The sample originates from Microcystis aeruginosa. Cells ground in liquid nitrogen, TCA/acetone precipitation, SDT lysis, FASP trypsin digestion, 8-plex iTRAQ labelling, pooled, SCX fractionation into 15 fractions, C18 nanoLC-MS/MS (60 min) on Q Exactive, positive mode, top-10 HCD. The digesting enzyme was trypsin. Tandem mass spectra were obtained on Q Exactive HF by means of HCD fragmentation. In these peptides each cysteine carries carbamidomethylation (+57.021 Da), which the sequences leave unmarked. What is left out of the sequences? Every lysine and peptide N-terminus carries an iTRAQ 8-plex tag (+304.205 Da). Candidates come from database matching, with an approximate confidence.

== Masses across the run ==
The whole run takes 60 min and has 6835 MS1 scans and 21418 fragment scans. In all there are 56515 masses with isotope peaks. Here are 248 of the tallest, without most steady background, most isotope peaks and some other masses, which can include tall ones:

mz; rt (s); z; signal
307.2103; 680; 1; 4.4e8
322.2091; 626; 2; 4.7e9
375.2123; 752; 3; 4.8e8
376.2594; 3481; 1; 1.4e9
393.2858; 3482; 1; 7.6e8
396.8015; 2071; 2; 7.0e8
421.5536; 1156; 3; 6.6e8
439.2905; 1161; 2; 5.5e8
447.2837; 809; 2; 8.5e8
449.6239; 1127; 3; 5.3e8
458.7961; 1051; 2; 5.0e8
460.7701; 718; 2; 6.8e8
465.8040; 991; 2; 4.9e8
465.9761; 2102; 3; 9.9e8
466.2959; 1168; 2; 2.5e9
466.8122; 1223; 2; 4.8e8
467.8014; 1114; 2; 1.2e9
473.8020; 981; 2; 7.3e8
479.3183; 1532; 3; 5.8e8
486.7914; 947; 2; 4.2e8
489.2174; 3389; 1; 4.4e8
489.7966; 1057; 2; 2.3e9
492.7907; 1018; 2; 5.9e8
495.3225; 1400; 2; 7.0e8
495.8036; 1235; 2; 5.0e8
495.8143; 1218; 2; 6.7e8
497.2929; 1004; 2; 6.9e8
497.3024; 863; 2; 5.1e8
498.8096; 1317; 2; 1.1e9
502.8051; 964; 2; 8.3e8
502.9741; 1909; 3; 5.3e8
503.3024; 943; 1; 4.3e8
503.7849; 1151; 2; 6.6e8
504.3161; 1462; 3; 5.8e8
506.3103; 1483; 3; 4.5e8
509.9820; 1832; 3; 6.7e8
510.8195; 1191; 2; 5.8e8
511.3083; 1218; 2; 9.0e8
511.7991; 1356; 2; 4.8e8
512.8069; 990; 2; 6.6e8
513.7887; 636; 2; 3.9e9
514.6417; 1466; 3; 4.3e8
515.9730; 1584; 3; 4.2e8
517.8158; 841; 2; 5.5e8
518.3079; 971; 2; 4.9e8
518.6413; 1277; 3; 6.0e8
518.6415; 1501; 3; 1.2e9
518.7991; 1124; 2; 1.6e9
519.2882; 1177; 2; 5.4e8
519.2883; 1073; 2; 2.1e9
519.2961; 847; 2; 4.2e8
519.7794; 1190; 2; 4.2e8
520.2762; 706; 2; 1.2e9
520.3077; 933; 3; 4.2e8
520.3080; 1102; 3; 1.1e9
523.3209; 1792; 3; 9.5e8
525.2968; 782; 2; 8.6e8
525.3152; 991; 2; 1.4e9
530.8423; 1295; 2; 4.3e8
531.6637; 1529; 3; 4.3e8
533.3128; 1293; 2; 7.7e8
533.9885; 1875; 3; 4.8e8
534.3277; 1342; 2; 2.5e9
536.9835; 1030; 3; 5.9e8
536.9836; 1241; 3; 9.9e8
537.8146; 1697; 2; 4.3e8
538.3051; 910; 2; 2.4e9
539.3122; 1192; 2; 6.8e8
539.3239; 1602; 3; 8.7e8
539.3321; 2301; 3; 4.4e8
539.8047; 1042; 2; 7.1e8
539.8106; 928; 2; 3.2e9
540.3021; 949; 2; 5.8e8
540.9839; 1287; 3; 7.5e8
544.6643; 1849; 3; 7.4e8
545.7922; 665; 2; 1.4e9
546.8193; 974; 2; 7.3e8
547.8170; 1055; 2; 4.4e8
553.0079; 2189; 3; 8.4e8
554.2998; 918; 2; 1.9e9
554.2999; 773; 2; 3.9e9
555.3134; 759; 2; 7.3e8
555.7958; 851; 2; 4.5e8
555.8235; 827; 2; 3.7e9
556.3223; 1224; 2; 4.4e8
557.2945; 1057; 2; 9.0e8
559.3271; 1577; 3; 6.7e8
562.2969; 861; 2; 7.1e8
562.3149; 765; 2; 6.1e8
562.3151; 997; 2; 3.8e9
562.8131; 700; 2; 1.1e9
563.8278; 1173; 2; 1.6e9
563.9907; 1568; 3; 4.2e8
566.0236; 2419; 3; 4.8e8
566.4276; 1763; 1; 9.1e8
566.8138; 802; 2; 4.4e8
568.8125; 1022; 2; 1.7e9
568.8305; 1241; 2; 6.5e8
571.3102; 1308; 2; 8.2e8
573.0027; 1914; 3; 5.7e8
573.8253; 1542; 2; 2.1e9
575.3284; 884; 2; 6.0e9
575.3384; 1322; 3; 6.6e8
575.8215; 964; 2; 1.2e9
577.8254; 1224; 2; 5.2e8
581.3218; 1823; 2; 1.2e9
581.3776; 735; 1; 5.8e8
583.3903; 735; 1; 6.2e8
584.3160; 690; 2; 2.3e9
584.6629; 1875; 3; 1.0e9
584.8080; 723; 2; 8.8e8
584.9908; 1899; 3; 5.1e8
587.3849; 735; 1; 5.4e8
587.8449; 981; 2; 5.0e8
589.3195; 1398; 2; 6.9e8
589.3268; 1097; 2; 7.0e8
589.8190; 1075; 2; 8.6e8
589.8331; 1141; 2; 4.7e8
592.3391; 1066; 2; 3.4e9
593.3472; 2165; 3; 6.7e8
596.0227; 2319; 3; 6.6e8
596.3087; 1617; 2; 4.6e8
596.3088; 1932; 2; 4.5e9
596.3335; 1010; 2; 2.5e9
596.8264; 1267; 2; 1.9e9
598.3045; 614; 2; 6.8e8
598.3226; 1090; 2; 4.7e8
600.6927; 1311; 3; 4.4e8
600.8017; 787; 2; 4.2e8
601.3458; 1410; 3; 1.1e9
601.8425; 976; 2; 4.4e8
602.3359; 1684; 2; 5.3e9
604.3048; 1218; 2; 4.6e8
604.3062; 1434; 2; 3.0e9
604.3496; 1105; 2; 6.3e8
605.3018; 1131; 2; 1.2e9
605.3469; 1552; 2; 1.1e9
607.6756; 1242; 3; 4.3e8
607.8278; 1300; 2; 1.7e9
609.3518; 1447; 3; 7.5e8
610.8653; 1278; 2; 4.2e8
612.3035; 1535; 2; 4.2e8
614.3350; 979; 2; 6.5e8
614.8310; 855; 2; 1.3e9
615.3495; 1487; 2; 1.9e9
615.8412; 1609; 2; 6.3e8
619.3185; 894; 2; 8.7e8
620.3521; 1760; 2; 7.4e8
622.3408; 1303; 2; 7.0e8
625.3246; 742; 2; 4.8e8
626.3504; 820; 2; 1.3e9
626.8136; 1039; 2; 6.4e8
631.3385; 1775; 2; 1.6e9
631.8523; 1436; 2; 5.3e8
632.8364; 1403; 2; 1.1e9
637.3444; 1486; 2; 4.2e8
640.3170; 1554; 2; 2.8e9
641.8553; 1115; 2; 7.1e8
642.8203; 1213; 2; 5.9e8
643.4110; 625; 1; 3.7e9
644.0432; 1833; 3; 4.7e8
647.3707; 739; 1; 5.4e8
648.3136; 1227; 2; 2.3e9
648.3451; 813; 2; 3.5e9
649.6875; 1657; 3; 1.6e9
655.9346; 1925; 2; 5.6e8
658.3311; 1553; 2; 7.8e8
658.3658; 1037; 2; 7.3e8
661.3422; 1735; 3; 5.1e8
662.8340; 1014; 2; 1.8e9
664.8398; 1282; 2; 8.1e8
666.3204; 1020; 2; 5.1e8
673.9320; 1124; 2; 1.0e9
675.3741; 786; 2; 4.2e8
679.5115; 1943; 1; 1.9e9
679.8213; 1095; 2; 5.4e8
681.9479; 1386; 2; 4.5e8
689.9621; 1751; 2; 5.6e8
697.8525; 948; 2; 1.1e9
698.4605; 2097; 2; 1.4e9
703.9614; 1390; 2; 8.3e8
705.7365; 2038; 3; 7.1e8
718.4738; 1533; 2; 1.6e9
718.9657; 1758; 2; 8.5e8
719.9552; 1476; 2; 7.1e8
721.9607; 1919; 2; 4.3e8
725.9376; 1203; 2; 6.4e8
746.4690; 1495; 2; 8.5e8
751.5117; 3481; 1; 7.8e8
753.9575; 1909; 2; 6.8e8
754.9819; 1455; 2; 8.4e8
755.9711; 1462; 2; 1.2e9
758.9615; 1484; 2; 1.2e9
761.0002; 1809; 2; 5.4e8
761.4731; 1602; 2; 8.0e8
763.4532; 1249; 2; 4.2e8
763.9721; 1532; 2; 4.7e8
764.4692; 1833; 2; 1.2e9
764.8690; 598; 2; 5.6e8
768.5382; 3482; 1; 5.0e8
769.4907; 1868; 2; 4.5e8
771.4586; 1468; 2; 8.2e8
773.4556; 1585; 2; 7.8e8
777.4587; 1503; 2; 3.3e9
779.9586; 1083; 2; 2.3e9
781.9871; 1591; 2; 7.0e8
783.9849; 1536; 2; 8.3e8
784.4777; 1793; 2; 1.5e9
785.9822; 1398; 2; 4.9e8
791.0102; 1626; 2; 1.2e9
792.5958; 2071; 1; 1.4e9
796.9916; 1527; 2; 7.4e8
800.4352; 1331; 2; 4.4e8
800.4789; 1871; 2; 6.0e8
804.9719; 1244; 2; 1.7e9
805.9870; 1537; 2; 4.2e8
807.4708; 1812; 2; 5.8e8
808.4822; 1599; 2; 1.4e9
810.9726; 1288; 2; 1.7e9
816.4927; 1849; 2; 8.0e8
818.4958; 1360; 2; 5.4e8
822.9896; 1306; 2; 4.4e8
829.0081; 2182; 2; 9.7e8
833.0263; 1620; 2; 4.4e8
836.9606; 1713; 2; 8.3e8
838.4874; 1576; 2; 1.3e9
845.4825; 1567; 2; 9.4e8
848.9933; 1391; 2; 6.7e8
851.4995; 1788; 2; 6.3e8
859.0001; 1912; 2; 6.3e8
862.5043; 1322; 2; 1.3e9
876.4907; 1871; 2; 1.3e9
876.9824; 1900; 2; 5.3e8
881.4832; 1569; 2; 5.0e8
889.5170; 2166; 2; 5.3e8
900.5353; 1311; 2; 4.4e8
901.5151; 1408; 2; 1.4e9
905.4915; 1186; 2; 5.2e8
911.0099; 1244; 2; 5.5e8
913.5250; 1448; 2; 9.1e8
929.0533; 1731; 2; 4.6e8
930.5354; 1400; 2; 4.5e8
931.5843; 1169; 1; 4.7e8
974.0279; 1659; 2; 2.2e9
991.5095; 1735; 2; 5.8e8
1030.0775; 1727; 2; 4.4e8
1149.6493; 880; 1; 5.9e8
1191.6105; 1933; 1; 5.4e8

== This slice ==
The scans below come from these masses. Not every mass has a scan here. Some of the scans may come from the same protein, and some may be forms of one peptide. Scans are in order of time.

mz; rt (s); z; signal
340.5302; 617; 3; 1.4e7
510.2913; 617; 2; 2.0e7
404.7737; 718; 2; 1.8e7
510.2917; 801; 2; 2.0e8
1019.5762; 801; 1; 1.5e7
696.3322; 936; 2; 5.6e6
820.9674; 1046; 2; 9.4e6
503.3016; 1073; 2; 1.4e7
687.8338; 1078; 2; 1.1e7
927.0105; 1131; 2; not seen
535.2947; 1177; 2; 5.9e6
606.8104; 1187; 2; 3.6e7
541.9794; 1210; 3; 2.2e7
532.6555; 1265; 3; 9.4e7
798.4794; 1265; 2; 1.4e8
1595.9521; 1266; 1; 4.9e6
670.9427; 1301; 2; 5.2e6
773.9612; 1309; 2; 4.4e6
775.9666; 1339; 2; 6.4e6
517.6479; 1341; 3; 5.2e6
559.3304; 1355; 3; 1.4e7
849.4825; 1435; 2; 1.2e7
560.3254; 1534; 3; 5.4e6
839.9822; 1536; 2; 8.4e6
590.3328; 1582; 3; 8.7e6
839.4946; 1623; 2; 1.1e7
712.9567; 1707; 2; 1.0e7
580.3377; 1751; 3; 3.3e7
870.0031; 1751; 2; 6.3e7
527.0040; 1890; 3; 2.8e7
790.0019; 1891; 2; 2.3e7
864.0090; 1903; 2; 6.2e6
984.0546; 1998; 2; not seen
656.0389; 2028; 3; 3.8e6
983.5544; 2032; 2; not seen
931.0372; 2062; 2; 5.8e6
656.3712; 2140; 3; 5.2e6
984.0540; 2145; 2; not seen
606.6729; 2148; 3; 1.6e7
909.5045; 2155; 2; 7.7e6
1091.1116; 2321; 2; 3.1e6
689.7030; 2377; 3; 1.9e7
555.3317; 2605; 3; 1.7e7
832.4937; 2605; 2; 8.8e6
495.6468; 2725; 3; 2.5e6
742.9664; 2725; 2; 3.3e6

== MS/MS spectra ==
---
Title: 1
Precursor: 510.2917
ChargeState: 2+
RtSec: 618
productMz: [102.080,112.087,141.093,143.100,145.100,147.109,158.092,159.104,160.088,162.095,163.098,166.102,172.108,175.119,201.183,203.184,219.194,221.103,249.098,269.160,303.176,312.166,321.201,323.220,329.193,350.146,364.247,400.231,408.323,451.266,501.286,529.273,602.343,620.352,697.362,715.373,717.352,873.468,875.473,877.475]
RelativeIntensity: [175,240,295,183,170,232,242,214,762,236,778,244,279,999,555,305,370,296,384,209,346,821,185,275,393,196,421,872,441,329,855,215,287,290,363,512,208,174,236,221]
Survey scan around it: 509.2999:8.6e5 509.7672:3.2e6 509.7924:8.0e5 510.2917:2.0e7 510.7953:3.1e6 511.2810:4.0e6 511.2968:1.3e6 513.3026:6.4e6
Candidate peptides:
1. SVEAPGR, probability 90%
Protein: Inosine-5'-monophosphate dehydrogenase (MAE_54850, B0JGP1)
Marked peaks: 175.12 y1+, 329.19 y3+, 400.23 y4+, 529.27 y5+, 620.35 b3+, 158.09 y1-NH3+, 312.17 y3-NH3+, 602.34 b3-H2O+, 364.25 a1+, 501.29 precursor-H2O++, 112.09 imm. R-NH3

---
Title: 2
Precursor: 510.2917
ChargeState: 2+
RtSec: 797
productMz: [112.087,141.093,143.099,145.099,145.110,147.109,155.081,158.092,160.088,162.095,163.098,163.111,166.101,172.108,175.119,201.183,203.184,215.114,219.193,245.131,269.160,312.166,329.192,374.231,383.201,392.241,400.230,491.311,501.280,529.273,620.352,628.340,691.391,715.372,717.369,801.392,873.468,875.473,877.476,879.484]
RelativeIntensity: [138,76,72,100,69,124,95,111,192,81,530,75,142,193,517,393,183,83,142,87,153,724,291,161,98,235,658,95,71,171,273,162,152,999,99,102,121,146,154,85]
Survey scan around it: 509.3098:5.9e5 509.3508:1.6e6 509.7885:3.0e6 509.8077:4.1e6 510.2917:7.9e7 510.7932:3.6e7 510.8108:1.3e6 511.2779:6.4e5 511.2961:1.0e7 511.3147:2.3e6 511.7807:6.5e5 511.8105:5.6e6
Same precursor as scan 1, but 3 min later. The peaks in common include that scan's b3+, y1+, y3+, y4+ and y5+.
Candidate peptides:
1. SVEAPGR, probability 98%
Protein: Inosine-5'-monophosphate dehydrogenase (MAE_54850, B0JGP1)
Marked peaks: 175.12 y1+, 329.19 y3+, 400.23 y4+, 529.27 y5+, 628.34 y6+, 392.24 b1+, 491.31 b2+, 620.35 b3+, 691.39 b4+, 158.09 y1-NH3+, 215.11 y2-NH3+, 312.17 y3-NH3+, 383.20 y4-NH3+, 501.28 precursor-H2O++, 155.08 PG internal, 112.09 imm. R-NH3

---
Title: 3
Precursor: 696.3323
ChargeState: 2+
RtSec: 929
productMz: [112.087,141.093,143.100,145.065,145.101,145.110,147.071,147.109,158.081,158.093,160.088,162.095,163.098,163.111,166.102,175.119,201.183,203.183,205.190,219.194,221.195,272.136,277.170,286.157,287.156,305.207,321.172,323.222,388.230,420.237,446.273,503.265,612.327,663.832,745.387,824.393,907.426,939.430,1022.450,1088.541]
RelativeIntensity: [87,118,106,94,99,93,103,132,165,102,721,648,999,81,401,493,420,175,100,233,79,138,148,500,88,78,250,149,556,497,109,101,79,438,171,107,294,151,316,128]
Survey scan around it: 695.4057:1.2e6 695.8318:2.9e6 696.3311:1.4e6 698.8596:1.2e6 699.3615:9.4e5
Candidate peptides:
1. DM(ox)YSADVNR isolated at M+1, probability 99%
Protein: Ribonuclease E (rne, B0JV08)
Marked peaks: 175.12 y1+, 388.23 y3+, 503.27 y4+, 824.39 y7+, 420.24 b1+, 158.09 y1-NH3+, 272.14 y2-NH3+, 907.43 y8-CH4SO+, 939.43 b6-CH4SO+, 663.83 precursor-CH4SO++, 112.09 imm. R-NH3

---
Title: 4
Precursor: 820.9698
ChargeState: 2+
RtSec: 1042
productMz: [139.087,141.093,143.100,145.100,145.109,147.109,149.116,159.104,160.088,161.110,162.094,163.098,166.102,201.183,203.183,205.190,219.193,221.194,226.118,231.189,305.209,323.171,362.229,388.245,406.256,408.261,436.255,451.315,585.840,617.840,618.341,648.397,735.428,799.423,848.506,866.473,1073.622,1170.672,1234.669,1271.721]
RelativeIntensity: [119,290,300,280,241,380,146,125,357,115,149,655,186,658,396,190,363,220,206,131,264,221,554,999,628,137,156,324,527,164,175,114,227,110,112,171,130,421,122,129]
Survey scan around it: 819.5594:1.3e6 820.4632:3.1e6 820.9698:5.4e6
Candidate peptides:
1. TPPQISGGM(ox)K isolated at M+1, probability 50%
Protein: Bicarbonate transport system ATP-binding protein (MAE_20020, B0JXJ7), if the peptide is right
Marked peaks: 451.32 y1+, 799.42 y5+, 1234.67 y9+, 617.84 y9++, 406.26 b1+, 648.40 y4-CH4SO+, 735.43 y5-CH4SO+, 848.51 y6-CH4SO+, 1073.62 y8-CH4SO+, 1170.67 y9-CH4SO+, 585.84 y9-CH4SO++, 305.21 tag ion, 618.34 y9++ isotope

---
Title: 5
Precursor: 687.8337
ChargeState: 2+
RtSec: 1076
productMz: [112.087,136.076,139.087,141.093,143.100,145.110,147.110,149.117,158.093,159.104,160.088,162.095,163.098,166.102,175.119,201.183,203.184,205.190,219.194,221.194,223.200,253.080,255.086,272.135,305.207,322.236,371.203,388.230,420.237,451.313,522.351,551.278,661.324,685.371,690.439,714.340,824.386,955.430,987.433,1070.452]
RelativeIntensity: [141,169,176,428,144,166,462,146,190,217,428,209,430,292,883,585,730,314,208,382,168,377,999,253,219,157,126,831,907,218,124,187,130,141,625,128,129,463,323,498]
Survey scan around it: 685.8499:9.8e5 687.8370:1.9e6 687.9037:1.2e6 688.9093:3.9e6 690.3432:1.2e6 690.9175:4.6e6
Candidate peptides:
1. DMYSADVNR, probability 99%
Protein: Ribonuclease E (rne, B0JV08)
Marked peaks: 175.12 y1+, 388.23 y3+, 661.32 y6+, 824.39 y7+, 955.43 y8+, 420.24 b1+, 551.28 b2+, 714.34 b3+, 987.43 b6+, 158.09 y1-NH3+, 272.14 y2-NH3+, 371.20 y3-NH3+, 112.09 imm. R-NH3, 136.08 imm. Y

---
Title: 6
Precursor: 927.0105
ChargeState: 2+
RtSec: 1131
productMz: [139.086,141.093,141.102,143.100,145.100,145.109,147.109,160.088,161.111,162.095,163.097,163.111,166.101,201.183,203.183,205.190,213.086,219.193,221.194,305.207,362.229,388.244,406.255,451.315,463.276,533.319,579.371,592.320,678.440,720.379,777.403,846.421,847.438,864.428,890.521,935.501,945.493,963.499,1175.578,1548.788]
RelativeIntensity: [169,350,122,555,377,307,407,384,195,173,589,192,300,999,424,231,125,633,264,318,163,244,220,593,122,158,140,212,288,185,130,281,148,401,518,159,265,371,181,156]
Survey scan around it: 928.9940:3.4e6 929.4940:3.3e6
Candidate peptides:
1. TGEQGSVPDVQK, probability 99%
Protein: Glycosyl transferase family 39 (MAE_53110, B0JY95)
Marked peaks: 451.32 y1+, 579.37 y2+, 678.44 y3+, 890.52 y5+, 406.26 b1+, 463.28 b2+, 592.32 b3+, 720.38 b4+, 777.40 b5+, 864.43 b6+, 963.50 b7+, 1175.58 b9+, 846.42 b6-H2O+, 945.49 b7-H2O+, 935.50 a7+

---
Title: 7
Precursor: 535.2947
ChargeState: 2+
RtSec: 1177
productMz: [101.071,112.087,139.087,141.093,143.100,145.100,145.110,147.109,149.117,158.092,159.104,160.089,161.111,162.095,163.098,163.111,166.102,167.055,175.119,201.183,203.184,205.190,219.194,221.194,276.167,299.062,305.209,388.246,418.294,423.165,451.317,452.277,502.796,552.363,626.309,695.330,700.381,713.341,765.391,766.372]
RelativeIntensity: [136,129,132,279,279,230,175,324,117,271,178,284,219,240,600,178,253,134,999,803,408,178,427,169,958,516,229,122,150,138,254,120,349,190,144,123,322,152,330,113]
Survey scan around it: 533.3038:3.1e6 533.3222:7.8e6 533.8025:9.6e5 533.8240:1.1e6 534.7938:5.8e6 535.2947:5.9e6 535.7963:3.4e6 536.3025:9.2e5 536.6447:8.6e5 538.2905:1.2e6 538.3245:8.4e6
Candidate peptides:
1. FAGVDTR, probability 30%
Protein: Flavoprotein (MAE_01310, B0JRA8), if the peptide is right
Marked peaks: 175.12 y1+, 276.17 y2+, 452.28 b1+, 158.09 y1-NH3+, 112.09 imm. R-NH3

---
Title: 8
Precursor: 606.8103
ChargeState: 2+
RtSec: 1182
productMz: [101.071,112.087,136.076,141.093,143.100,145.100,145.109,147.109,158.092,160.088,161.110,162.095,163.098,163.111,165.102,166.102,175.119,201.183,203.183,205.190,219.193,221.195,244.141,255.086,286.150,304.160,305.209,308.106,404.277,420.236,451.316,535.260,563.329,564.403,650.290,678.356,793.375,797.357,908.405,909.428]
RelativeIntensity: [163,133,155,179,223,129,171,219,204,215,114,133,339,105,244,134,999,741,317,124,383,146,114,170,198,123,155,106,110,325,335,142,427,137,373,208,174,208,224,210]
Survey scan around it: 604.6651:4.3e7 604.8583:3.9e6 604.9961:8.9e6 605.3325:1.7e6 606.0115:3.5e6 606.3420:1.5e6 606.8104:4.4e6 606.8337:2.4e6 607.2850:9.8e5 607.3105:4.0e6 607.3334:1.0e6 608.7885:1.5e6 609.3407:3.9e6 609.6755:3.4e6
Candidate peptides:
1. DDDFIQR, probability 98%
Protein: Ribonuclease E (rne, B0JV08)
Marked peaks: 175.12 y1+, 563.33 y4+, 678.36 y5+, 793.38 y6+, 420.24 b1+, 535.26 b2+, 650.29 b3+, 797.36 b4+, 158.09 y1-NH3+, 286.15 y2-NH3+, 101.07 imm. Q, 112.09 imm. R-NH3, 305.21 tag ion

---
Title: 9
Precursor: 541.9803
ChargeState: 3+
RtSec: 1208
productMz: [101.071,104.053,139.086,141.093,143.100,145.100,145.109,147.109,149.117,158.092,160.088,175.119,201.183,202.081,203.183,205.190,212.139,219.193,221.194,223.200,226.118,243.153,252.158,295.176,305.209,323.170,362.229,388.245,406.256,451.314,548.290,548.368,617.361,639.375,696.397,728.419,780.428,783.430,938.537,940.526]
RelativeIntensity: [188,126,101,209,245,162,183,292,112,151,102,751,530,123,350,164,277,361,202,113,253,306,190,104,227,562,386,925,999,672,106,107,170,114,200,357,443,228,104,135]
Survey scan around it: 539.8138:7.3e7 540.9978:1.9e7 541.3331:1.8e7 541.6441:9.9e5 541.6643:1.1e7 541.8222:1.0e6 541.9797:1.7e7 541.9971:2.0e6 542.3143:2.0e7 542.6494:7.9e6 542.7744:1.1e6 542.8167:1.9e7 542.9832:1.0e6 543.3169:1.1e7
Candidate peptides:
1. TPPQISGGMK, probability 95%
Protein: Bicarbonate transport system ATP-binding protein (MAE_20020, B0JXJ7)
Marked peaks: 451.31 y1+, 639.38 y3+, 696.40 y4+, 783.43 y5+, 406.26 b1+, 728.42 b4+, 202.08 SGG internal, 323.17 PPQ internal, 101.07 imm. Q, 104.05 imm. M, 305.21 tag ion

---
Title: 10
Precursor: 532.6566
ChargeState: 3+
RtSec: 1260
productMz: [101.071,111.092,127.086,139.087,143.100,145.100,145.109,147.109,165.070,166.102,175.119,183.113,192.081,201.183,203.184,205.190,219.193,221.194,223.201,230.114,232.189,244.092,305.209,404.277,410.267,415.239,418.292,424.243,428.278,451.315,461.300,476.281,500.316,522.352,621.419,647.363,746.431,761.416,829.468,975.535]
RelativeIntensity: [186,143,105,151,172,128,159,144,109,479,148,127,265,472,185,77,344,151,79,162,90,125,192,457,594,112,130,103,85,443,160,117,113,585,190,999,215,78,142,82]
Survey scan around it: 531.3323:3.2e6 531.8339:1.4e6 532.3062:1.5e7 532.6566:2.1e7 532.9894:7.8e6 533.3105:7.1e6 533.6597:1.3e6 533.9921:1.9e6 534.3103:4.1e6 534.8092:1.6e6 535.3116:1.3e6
Candidate peptides:
1. VGADVTQVAK, probability 99%
Protein: UDP-glucose 6-dehydrogenase (MAE_18150, B0JWF7)
Marked peaks: 451.32 y1+, 522.35 y2+, 621.42 y3+, 404.28 b1+, 461.30 b2+, 647.36 b4+, 746.43 b5+, 975.54 b7+, 829.47 b6-H2O+, 244.09 GAD internal, 101.07 imm. Q, 305.21 tag ion

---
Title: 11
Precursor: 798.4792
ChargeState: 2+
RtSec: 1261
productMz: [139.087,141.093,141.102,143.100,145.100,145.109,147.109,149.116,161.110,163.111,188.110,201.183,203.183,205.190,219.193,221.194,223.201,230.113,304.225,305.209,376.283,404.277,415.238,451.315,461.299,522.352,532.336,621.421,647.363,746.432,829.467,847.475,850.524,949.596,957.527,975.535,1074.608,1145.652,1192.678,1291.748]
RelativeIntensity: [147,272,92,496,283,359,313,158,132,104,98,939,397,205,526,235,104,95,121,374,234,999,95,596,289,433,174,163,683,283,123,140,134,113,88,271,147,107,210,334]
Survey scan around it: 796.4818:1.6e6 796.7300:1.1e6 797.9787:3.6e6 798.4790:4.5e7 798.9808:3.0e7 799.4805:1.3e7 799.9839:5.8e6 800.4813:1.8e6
Same neutral mass as scan 10, in a different charge state and at about the same time. The peaks in common include scan 10's b1+, b2+, b4+, b5+, b7+, y1+, y2+ and y3+.
Candidate peptides:
1. VGADVTQVAK, probability 99%
Protein: UDP-glucose 6-dehydrogenase (MAE_18150, B0JWF7)
Marked peaks: 451.32 y1+, 522.35 y2+, 621.42 y3+, 850.52 y5+, 949.60 y6+, 1192.68 y9+, 404.28 b1+, 461.30 b2+, 532.34 b3+, 647.36 b4+, 746.43 b5+, 847.48 b6+, 975.54 b7+, 1074.61 b8+, 829.47 b6-H2O+, 957.53 b7-H2O+, 376.28 a1+, 230.11 TQ internal, 305.21 tag ion

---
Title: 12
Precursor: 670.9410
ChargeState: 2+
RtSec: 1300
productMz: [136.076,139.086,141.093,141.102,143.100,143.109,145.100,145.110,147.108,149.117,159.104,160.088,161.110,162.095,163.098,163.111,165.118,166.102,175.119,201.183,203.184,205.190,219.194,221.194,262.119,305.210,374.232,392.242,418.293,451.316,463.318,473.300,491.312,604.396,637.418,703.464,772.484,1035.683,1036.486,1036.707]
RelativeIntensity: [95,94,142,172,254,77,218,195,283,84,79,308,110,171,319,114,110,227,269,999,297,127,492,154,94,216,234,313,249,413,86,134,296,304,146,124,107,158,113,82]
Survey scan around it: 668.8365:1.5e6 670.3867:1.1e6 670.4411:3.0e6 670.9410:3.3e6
Candidate peptides:
1. SVIVSVK isolated at M+1, probability 95%
Protein: Ribonuclease E (rne, B0JV08)
Marked peaks: 451.32 y1+, 637.42 y3+, 392.24 b1+, 491.31 b2+, 604.40 b3+, 703.46 b4+, 473.30 b2-H2O+, 772.48 b5-H2O+, 463.32 a2+, 305.21 tag ion

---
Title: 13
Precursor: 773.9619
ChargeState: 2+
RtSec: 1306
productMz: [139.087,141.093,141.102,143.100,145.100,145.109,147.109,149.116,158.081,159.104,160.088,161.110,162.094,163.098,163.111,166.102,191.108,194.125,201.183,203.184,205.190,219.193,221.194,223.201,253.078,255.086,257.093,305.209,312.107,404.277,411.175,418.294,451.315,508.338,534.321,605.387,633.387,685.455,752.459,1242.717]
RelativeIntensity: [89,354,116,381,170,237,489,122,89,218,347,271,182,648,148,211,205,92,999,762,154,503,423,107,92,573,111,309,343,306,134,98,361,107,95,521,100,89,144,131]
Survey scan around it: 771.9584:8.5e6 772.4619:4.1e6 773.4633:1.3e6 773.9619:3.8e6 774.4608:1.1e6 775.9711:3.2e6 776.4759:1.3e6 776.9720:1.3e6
Candidate peptides:
1. GTAVYLGEK isolated at M+1, probability 30%
Protein: Protein conferring resistance to acetazolamide Zam (zam, B0JH58), if the peptide is right
Marked peaks: 451.32 y1+, 534.32 b3+, 633.39 b4+

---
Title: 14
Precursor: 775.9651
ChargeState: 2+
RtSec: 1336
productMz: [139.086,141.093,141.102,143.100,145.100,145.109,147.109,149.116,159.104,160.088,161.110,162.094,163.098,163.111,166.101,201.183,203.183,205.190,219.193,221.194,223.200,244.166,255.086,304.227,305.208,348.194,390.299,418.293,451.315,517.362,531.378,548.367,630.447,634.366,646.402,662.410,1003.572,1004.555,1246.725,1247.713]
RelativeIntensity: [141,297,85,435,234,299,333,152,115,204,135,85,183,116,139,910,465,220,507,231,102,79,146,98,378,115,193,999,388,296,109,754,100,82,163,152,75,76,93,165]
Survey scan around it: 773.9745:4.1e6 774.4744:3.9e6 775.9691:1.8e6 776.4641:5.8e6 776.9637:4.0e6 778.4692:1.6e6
Candidate peptides:
1. IVLGSN(deam)NPK, probability 90%
Protein: UDP-glucose 6-dehydrogenase (MAE_18150, B0JWF7)
Marked peaks: 451.32 y1+, 548.37 y2+, 662.41 y3+, 418.29 b1+, 517.36 b2+, 630.45 b3+, 1003.57 b7+, 390.30 a1+, 305.21 tag ion

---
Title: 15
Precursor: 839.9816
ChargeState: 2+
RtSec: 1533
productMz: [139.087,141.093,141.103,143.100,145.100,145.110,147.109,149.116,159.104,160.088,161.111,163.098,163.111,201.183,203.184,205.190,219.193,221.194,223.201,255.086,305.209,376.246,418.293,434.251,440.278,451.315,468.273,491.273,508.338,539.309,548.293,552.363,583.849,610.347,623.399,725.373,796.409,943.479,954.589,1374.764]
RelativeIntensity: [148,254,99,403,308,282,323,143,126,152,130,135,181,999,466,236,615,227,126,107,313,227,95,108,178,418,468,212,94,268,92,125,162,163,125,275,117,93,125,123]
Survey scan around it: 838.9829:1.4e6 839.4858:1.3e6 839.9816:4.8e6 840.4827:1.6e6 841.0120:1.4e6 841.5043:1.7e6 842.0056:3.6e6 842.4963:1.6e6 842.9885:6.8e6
Candidate peptides:
1. YAAN(deam)AFLATK, probability 99%
Protein: UDP-glucose 6-dehydrogenase (MAE_18150, B0JWF7)
Marked peaks: 451.32 y1+, 552.36 y2+, 623.40 y3+, 954.59 y6+, 468.27 b1+, 539.31 b2+, 610.35 b3+, 725.37 b4+, 796.41 b5+, 943.48 b6+, 440.28 a1+, 305.21 tag ion

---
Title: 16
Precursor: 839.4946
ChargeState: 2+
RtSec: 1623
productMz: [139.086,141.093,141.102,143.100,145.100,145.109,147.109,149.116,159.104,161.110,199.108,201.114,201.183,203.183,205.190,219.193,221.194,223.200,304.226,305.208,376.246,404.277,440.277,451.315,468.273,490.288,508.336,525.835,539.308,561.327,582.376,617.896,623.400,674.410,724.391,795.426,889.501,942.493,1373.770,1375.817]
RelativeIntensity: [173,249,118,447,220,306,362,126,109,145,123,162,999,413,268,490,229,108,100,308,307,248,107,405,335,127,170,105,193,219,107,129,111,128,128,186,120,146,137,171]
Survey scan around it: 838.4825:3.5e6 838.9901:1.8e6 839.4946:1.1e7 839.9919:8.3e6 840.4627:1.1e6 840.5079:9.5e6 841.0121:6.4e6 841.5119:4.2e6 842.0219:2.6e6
Compared with scan 15, this peptide measures about 0.97 Da lighter. The peaks in common include scan 15's b1+, b2+, y1+ and y3+. Shifted by that mass: scan 15's b4+ to 724.39, b5+ to 795.43, b6+ to 942.49.
Candidate peptides:
1. YAANAFLATK, probability 99%
Protein: UDP-glucose 6-dehydrogenase (MAE_18150, B0JWF7)
Marked peaks: 451.32 y1+, 623.40 y3+, 468.27 b1+, 539.31 b2+, 724.39 b4+, 795.43 b5+, 942.49 b6+, 561.33 y8-H2O++, 440.28 a1+, 305.21 tag ion

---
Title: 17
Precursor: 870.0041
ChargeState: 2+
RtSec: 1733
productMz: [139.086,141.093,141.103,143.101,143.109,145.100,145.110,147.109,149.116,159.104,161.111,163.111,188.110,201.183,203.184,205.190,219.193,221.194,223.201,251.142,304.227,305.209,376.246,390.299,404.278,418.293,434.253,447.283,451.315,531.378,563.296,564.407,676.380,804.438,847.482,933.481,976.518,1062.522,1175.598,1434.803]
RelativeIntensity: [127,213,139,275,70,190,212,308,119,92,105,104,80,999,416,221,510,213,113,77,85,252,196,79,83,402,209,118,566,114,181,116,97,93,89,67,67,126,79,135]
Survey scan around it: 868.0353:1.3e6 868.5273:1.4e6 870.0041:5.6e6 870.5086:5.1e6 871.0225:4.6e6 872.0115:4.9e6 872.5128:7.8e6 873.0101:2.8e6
Candidate peptides:
1. EELQEELLK, probability 99%
Protein: Bicarbonate transport system ATP-binding protein (MAE_20020, B0JXJ7)
Marked peaks: 451.32 y1+, 434.25 b1+, 563.30 b2+, 676.38 b3+, 804.44 b4+, 933.48 b5+, 1062.52 b6+, 1175.60 b7+, 305.21 tag ion

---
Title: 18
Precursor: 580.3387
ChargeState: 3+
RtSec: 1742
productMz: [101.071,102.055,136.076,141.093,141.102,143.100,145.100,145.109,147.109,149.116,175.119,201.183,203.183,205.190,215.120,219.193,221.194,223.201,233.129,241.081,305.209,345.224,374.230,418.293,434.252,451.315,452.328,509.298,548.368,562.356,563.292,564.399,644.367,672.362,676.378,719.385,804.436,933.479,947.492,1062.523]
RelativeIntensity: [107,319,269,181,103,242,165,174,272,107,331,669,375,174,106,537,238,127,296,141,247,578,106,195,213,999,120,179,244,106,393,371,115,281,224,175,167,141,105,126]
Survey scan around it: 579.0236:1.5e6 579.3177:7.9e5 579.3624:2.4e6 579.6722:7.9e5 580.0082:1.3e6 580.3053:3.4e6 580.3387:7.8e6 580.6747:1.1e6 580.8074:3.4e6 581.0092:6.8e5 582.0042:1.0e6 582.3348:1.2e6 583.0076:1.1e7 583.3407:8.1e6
The same neutral mass as scan 17, in a different charge state and at about the same time. Shared peaks include scan 17's b1+, b2+, b3+, b4+, b5+, b6+ and y1+.
Candidate peptides:
1. EELQEELLK, probability 99%
Protein: Bicarbonate transport system ATP-binding protein (MAE_20020, B0JXJ7)
Marked peaks: 451.32 y1+, 564.40 y2+, 434.25 b1+, 563.29 b2+, 676.38 b3+, 804.44 b4+, 933.48 b5+, 1062.52 b6+, 644.37 y8-H2O++, 101.07 imm. Q, 102.06 imm. E, 305.21 tag ion

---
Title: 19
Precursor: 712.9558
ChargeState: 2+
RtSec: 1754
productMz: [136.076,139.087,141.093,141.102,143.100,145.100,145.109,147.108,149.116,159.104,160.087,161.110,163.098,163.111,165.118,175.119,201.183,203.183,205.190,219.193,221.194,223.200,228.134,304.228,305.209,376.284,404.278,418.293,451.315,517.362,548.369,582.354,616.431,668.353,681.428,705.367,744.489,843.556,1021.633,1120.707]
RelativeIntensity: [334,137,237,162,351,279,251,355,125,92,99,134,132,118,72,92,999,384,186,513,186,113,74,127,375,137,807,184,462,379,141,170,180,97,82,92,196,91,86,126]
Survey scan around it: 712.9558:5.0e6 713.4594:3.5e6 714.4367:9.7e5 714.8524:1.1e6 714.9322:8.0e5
Candidate peptides:
1. VLVQVMK, probability 99%
Protein: Ribonuclease E (rne, B0JV08)
Marked peaks: 451.32 y1+, 582.35 y2+, 681.43 y3+, 1021.63 y6+, 404.28 b1+, 517.36 b2+, 616.43 b3+, 744.49 b4+, 843.56 b5+, 376.28 a1+, 305.21 tag ion

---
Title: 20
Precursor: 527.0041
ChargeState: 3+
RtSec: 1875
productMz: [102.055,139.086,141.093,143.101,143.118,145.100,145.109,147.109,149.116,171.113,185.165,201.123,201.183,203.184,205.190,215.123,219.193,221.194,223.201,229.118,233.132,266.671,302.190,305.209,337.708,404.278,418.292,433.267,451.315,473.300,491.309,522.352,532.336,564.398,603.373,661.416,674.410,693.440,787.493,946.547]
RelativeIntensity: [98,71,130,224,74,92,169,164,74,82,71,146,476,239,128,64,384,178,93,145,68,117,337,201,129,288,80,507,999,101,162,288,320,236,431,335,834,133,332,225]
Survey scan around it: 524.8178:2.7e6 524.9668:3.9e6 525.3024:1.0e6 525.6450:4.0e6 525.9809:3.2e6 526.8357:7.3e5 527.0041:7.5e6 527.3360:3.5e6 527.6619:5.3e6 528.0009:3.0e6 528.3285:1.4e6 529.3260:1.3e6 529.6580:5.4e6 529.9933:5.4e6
Candidate peptides:
1. QVAALVELK, probability 99%
Protein: Polyphosphate kinase (ppk, B0JFJ0)
Marked peaks: 451.32 y1+, 564.40 y2+, 693.44 y3+, 433.27 b1+, 532.34 b2+, 603.37 b3+, 674.41 b4+, 787.49 b5+, 143.12 VA-CO internal, 171.11 VA internal, 201.12 VE-CO internal, 229.12 VE internal, 102.06 imm. E, 305.21 tag ion

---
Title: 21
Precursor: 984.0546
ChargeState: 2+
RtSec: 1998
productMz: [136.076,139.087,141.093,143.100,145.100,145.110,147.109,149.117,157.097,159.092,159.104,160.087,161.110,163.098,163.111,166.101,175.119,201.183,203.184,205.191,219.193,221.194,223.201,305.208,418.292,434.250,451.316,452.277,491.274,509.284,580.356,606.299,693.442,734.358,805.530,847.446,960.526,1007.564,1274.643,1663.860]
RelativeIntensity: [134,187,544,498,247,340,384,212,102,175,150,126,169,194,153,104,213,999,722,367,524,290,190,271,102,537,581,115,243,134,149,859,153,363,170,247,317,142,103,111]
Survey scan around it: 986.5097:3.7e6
Candidate peptides:
1. EGN(deam)QILWQLEK, probability 99%
Protein: Uncharacterized protein (MAE_28340, B0JJL4)
Marked peaks: 451.32 y1+, 580.36 y2+, 693.44 y3+, 1007.56 y5+, 434.25 b1+, 491.27 b2+, 606.30 b3+, 734.36 b4+, 847.45 b5+, 960.53 b6+, 159.09 imm. W, 305.21 tag ion

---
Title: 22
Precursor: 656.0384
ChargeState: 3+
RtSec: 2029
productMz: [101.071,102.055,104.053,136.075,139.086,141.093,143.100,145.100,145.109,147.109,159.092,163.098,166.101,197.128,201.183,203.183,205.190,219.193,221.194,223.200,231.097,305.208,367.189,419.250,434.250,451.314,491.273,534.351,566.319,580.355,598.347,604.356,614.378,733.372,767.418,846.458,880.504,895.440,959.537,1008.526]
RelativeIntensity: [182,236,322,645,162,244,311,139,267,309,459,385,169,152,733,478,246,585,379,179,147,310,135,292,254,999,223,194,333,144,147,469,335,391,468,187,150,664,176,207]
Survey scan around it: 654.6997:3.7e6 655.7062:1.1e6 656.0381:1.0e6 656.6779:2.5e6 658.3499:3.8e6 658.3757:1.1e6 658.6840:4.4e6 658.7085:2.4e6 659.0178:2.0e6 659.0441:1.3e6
Compared with scan 21, the neutral mass is about 1.00 Da lighter. The peaks in common include that scan's b1+, b2+, y1+ and y2+. Moved by the same mass: that scan's b4+ to 733.37, b5+ to 846.46, b6+ to 959.54.
Candidate peptides:
1. EGNQILWQLEK, probability 90%
Protein: Uncharacterized protein (MAE_28340, B0JJL4)
Marked peaks: 451.31 y1+, 580.36 y2+, 434.25 b1+, 491.27 b2+, 733.37 b4+, 846.46 b5+, 959.54 b6+, 101.07 imm. Q, 102.06 imm. E, 159.09 imm. W, 305.21 tag ion

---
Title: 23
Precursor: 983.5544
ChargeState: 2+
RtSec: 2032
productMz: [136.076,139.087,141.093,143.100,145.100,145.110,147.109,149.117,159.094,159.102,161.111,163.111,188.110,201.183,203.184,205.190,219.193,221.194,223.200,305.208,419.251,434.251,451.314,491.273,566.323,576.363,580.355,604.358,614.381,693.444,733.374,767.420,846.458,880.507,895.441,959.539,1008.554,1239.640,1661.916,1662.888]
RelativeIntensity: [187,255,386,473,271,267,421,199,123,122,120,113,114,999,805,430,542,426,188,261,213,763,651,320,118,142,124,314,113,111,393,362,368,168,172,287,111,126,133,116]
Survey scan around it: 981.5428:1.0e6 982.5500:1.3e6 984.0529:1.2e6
The same neutral mass as scan 22, in a different charge state and at about the same time. The peaks in common include scan 22's b1+, b2+, b4+, b5+, b6+, y1+ and y2+.
Candidate peptides:
1. EGNQILWQLEK, probability 90%
Protein: Uncharacterized protein (MAE_28340, B0JJL4)
Marked peaks: 451.31 y1+, 580.36 y2+, 693.44 y3+, 434.25 b1+, 491.27 b2+, 733.37 b4+, 846.46 b5+, 959.54 b6+, 159.09 imm. W, 305.21 tag ion

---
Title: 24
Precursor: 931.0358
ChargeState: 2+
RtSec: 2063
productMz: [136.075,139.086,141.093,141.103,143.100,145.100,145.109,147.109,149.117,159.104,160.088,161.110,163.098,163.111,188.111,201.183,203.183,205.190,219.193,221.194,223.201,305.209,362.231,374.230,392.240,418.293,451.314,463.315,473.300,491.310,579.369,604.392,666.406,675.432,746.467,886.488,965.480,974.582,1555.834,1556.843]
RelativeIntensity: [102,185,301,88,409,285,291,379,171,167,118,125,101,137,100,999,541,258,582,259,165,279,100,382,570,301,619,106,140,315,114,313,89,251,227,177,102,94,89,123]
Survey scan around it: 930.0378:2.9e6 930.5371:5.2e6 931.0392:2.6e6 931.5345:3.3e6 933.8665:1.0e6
Candidate peptides:
1. SVLAALDGYSGAK isolated at M+1, probability 99%
Protein: Putative glycosyl transferase (MAE_60890, B0JK57)
Marked peaks: 451.31 y1+, 579.37 y3+, 666.41 y4+, 886.49 y6+, 392.24 b1+, 491.31 b2+, 604.39 b3+, 675.43 b4+, 746.47 b5+, 974.58 b7+, 473.30 b2-H2O+, 463.32 a2+, 136.08 imm. Y, 305.21 tag ion

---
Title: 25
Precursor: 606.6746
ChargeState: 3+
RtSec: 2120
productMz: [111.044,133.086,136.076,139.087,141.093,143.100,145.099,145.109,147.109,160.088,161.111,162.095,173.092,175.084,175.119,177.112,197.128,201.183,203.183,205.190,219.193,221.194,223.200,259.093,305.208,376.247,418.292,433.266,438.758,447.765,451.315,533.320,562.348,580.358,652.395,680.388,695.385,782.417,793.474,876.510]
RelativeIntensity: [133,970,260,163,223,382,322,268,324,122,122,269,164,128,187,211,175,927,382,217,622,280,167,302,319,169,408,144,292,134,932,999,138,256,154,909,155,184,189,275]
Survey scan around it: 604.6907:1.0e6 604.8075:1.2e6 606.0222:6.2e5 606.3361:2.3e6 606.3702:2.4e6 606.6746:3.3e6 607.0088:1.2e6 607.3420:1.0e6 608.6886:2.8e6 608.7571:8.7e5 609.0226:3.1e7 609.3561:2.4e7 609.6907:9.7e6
Candidate peptides:
1. LDFITAASDQ(deam)K, probability 99%
Protein: DUF1400 domain-containing protein (MAE_43980, B0JTB7)
Marked peaks: 451.32 y1+, 580.36 y2+, 695.39 y3+, 782.42 y4+, 418.29 b1+, 533.32 b2+, 680.39 b3+, 793.47 b4+, 562.35 y2-H2O+, 876.51 b5-H2O+, 652.40 a3+, 305.21 tag ion

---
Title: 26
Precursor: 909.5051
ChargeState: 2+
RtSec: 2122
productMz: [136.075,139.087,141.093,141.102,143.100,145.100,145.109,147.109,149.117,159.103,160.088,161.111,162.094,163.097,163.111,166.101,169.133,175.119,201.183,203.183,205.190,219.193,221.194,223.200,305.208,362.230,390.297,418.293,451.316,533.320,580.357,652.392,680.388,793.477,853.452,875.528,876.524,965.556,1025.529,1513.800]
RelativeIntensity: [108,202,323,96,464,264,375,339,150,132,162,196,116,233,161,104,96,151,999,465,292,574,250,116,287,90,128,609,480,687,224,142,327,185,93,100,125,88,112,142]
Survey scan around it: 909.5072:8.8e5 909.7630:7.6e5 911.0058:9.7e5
Same neutral mass as scan 25, in a different charge state and at about the same time. Recurring here: that scan's b1+, b2+, b3+, b4+, y1+ and y2+.
Candidate peptides:
1. LDFITAASDQ(deam)K, probability 99%
Protein: DUF1400 domain-containing protein (MAE_43980, B0JTB7)
Marked peaks: 451.32 y1+, 580.36 y2+, 853.45 y5+, 1025.53 y7+, 418.29 b1+, 533.32 b2+, 680.39 b3+, 793.48 b4+, 965.56 b6+, 390.30 a1+, 652.39 a3+, 305.21 tag ion

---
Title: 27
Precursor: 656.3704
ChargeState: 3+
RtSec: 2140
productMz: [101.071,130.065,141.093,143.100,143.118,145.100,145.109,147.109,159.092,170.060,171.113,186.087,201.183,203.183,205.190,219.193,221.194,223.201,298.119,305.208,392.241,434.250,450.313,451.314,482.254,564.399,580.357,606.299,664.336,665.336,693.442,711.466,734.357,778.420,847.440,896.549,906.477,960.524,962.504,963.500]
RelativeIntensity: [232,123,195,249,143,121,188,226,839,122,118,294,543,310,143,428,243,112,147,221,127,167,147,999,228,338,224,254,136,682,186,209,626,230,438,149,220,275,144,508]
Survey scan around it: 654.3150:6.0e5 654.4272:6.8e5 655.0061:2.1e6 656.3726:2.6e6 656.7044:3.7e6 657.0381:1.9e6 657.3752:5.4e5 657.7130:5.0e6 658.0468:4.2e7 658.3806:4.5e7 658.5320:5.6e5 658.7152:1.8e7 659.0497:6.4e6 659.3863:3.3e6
Same neutral mass as scan 21, in a different charge state, but 2 min later. Recurring here: scan 21's b1+, b3+, b4+, b5+, b6+, y1+, y2+ and y3+.
Candidate peptides:
1. EGN(deam)QILWQLEK, probability 95%
Protein: Uncharacterized protein (MAE_28340, B0JJL4)
Marked peaks: 451.31 y1+, 580.36 y2+, 693.44 y3+, 434.25 b1+, 606.30 b3+, 734.36 b4+, 847.44 b5+, 960.52 b6+, 101.07 imm. Q, 159.09 imm. W, 305.21 tag ion

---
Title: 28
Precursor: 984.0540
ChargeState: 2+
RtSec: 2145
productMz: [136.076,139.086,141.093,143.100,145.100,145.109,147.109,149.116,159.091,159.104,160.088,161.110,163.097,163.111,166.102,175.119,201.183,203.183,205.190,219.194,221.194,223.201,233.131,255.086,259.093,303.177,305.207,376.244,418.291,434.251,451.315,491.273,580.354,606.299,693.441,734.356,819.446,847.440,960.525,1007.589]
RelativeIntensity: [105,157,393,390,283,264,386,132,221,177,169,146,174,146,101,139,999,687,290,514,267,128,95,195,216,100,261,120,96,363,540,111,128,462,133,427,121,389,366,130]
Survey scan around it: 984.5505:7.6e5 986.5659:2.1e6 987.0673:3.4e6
Same precursor as scan 21, but 2 min later. Shared peaks include that scan's b2+, b3+, b4+, b5+, b6+, y1+, y2+ and y3+.
Candidate peptides:
1. EGN(deam)QILWQLEK, probability 98%
Protein: Uncharacterized protein (MAE_28340, B0JJL4)
Marked peaks: 451.32 y1+, 580.35 y2+, 693.44 y3+, 434.25 b1+, 491.27 b2+, 606.30 b3+, 734.36 b4+, 847.44 b5+, 960.53 b6+, 819.45 a5+, 159.09 imm. W

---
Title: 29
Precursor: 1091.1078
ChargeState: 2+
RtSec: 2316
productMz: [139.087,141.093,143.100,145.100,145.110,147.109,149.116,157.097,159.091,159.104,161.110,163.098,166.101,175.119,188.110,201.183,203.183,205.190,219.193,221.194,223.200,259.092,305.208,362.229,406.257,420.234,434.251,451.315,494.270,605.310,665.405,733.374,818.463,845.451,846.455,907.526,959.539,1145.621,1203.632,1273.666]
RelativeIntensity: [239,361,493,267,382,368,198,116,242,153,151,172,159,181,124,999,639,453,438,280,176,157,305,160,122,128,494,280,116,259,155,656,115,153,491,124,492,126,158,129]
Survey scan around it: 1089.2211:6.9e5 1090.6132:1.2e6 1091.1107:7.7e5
Candidate peptides:
1. EGNQILWQLEKVD isolated at M+1, probability 99%
Protein: Uncharacterized protein (MAE_28340, B0JJL4)
Marked peaks: 665.41 y3+, 907.53 y5+, 434.25 b1+, 605.31 b3+, 733.37 b4+, 846.46 b5+, 959.54 b6+, 1145.62 b7+, 1273.67 b8+, 1203.63 y7-H2O+, 406.26 a1+, 818.46 a5+, 159.09 imm. W, 305.21 tag ion

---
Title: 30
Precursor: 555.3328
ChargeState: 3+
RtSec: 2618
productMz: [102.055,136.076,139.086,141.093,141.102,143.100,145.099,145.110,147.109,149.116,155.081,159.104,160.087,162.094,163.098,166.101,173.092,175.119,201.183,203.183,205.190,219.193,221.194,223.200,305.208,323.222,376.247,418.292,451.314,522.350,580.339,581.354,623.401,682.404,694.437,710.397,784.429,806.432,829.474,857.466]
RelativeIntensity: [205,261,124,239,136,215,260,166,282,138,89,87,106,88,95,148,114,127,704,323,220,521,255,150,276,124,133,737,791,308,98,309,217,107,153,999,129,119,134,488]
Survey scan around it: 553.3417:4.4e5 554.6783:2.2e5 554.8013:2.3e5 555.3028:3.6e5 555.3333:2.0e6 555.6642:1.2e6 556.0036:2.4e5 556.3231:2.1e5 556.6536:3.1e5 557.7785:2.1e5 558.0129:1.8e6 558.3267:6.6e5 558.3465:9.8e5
Candidate peptides:
1. LYEFLATAK, probability 99%
Protein: Putative restriction endonuclease domain-containing protein (MAE_06310, B0JPE2)
Marked peaks: 451.31 y1+, 522.35 y2+, 623.40 y3+, 694.44 y4+, 418.29 b1+, 581.35 b2+, 710.40 b3+, 857.47 b4+, 682.40 a3+, 829.47 a4+, 155.08 AT-H2O internal, 173.09 AT internal, 102.06 imm. E, 136.08 imm. Y, 305.21 tag ion

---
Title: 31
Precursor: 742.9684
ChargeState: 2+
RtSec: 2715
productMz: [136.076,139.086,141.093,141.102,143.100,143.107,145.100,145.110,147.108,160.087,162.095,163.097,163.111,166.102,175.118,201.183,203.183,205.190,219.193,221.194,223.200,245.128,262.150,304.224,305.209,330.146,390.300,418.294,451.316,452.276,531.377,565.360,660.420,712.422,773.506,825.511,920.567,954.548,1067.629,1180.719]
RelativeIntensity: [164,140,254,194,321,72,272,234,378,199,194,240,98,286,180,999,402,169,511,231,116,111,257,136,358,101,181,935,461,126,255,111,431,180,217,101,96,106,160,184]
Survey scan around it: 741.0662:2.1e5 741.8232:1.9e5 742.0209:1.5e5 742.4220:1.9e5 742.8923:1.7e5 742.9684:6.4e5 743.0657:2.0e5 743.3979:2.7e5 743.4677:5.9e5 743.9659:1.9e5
Candidate peptides:
1. LLELFNK, probability 99%
Protein: Ribonuclease E (rne, B0JV08)
Marked peaks: 451.32 y1+, 565.36 y2+, 712.42 y3+, 825.51 y4+, 954.55 y5+, 1067.63 y6+, 418.29 b1+, 531.38 b2+, 660.42 b3+, 773.51 b4+, 920.57 b5+, 390.30 a1+, 305.21 tag ion

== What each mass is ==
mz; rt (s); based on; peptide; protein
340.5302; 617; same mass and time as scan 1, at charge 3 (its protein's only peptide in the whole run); SVEAPGR; Inosine-5'-monophosphate dehydrogenase (B0JGP1) (rests on one peptide)
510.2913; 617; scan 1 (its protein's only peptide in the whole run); SVEAPGR; Inosine-5'-monophosphate dehydrogenase (B0JGP1) (rests on one peptide)
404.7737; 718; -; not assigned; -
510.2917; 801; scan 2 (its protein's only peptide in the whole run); SVEAPGR; Inosine-5'-monophosphate dehydrogenase (B0JGP1) (rests on one peptide)
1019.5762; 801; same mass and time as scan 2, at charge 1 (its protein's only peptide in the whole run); SVEAPGR; Inosine-5'-monophosphate dehydrogenase (B0JGP1) (rests on one peptide)
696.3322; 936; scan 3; DM(ox)YSADVNR isolated at M+1; rne
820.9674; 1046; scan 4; TPPQISGGM(ox)K isolated at M+1 (only a guess); Bicarbonate transport system ATP-binding protein (B0JXJ7), if the peptide is right
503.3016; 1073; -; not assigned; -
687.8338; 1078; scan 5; DMYSADVNR; rne
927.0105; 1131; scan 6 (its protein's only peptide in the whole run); TGEQGSVPDVQK; Glycosyl transferase family 39 (B0JY95) (rests on one peptide)
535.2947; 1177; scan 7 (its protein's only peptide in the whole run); FAGVDTR (only a guess); Flavoprotein (B0JRA8), if the peptide is right (rests on one peptide)
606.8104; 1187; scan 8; DDDFIQR; rne
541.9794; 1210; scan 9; TPPQISGGMK; Bicarbonate transport system ATP-binding protein (B0JXJ7)
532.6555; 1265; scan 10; VGADVTQVAK; UDP-glucose 6-dehydrogenase (B0JWF7)
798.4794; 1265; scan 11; VGADVTQVAK; UDP-glucose 6-dehydrogenase (B0JWF7)
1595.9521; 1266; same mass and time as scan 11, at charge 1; VGADVTQVAK; UDP-glucose 6-dehydrogenase (B0JWF7)
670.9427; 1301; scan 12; SVIVSVK isolated at M+1; rne
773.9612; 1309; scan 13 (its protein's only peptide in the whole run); GTAVYLGEK isolated at M+1 (only a guess); zam, if the peptide is right (rests on one peptide)
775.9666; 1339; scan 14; IVLGSN(deam)NPK; UDP-glucose 6-dehydrogenase (B0JWF7)
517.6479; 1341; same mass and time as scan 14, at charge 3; IVLGSN(deam)NPK; UDP-glucose 6-dehydrogenase (B0JWF7)
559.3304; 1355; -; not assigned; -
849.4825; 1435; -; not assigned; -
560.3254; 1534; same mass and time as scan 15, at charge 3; YAAN(deam)AFLATK; UDP-glucose 6-dehydrogenase (B0JWF7)
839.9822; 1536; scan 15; YAAN(deam)AFLATK; UDP-glucose 6-dehydrogenase (B0JWF7)
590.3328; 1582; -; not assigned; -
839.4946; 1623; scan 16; YAANAFLATK; UDP-glucose 6-dehydrogenase (B0JWF7)
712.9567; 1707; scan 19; VLVQVMK; rne
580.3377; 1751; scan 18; EELQEELLK; Bicarbonate transport system ATP-binding protein (B0JXJ7)
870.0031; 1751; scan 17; EELQEELLK; Bicarbonate transport system ATP-binding protein (B0JXJ7)
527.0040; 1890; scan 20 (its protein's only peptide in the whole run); QVAALVELK; ppk (rests on one peptide)
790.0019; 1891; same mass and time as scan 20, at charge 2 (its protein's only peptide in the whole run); QVAALVELK; ppk (rests on one peptide)
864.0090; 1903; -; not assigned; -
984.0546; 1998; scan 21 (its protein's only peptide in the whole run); EGN(deam)QILWQLEK; Uncharacterized protein (B0JJL4) (rests on one peptide)
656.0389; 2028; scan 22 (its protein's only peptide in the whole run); EGNQILWQLEK; Uncharacterized protein (B0JJL4) (rests on one peptide)
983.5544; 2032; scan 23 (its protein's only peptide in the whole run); EGNQILWQLEK; Uncharacterized protein (B0JJL4) (rests on one peptide)
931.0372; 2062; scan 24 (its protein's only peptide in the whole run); SVLAALDGYSGAK isolated at M+1; Putative glycosyl transferase (B0JK57) (rests on one peptide)
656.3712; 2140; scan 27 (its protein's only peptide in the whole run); EGN(deam)QILWQLEK; Uncharacterized protein (B0JJL4) (rests on one peptide)
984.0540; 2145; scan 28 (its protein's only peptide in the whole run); EGN(deam)QILWQLEK; Uncharacterized protein (B0JJL4) (rests on one peptide)
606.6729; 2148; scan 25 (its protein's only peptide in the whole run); LDFITAASDQ(deam)K; DUF1400 domain-containing protein (B0JTB7) (rests on one peptide)
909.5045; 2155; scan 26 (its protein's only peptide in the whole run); LDFITAASDQ(deam)K; DUF1400 domain-containing protein (B0JTB7) (rests on one peptide)
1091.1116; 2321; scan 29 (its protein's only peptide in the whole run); EGNQILWQLEKVD isolated at M+1; Uncharacterized protein (B0JJL4) (rests on one peptide)
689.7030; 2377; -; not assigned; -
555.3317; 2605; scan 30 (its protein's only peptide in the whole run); LYEFLATAK; Putative restriction endonuclease domain-containing protein (B0JPE2) (rests on one peptide)
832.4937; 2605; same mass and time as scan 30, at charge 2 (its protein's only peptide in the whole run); LYEFLATAK; Putative restriction endonuclease domain-containing protein (B0JPE2) (rests on one peptide)
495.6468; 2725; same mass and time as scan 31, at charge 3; LLELFNK; rne
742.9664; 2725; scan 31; LLELFNK; rne

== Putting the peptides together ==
- Scans 3, 5, 8, 12, 19 and 31: 5 peptides of Ribonuclease E (rne, B0JV08). These scans cover residues 92-98, 201-207, 211-219, 352-358 and 588-594 of its 719 residues.
- Scans 9, 17 and 18: 2 peptides of Bicarbonate transport system ATP-binding protein (MAE_20020, B0JXJ7). These scans cover residues 150-159 and 190-198 of its 279 residues. Scan 4 may belong here too.
- Scans 10, 11, 14, 15 and 16: 3 peptides of UDP-glucose 6-dehydrogenase (MAE_18150, B0JWF7). These scans cover residues 187-195, 236-245 and 259-268 of its 461 residues.
- Scans 21, 22, 23, 27, 28 and 29: 2 peptides of Uncharacterized protein (MAE_28340, B0JJL4). These scans cover residues 79-91 of its 91 residues.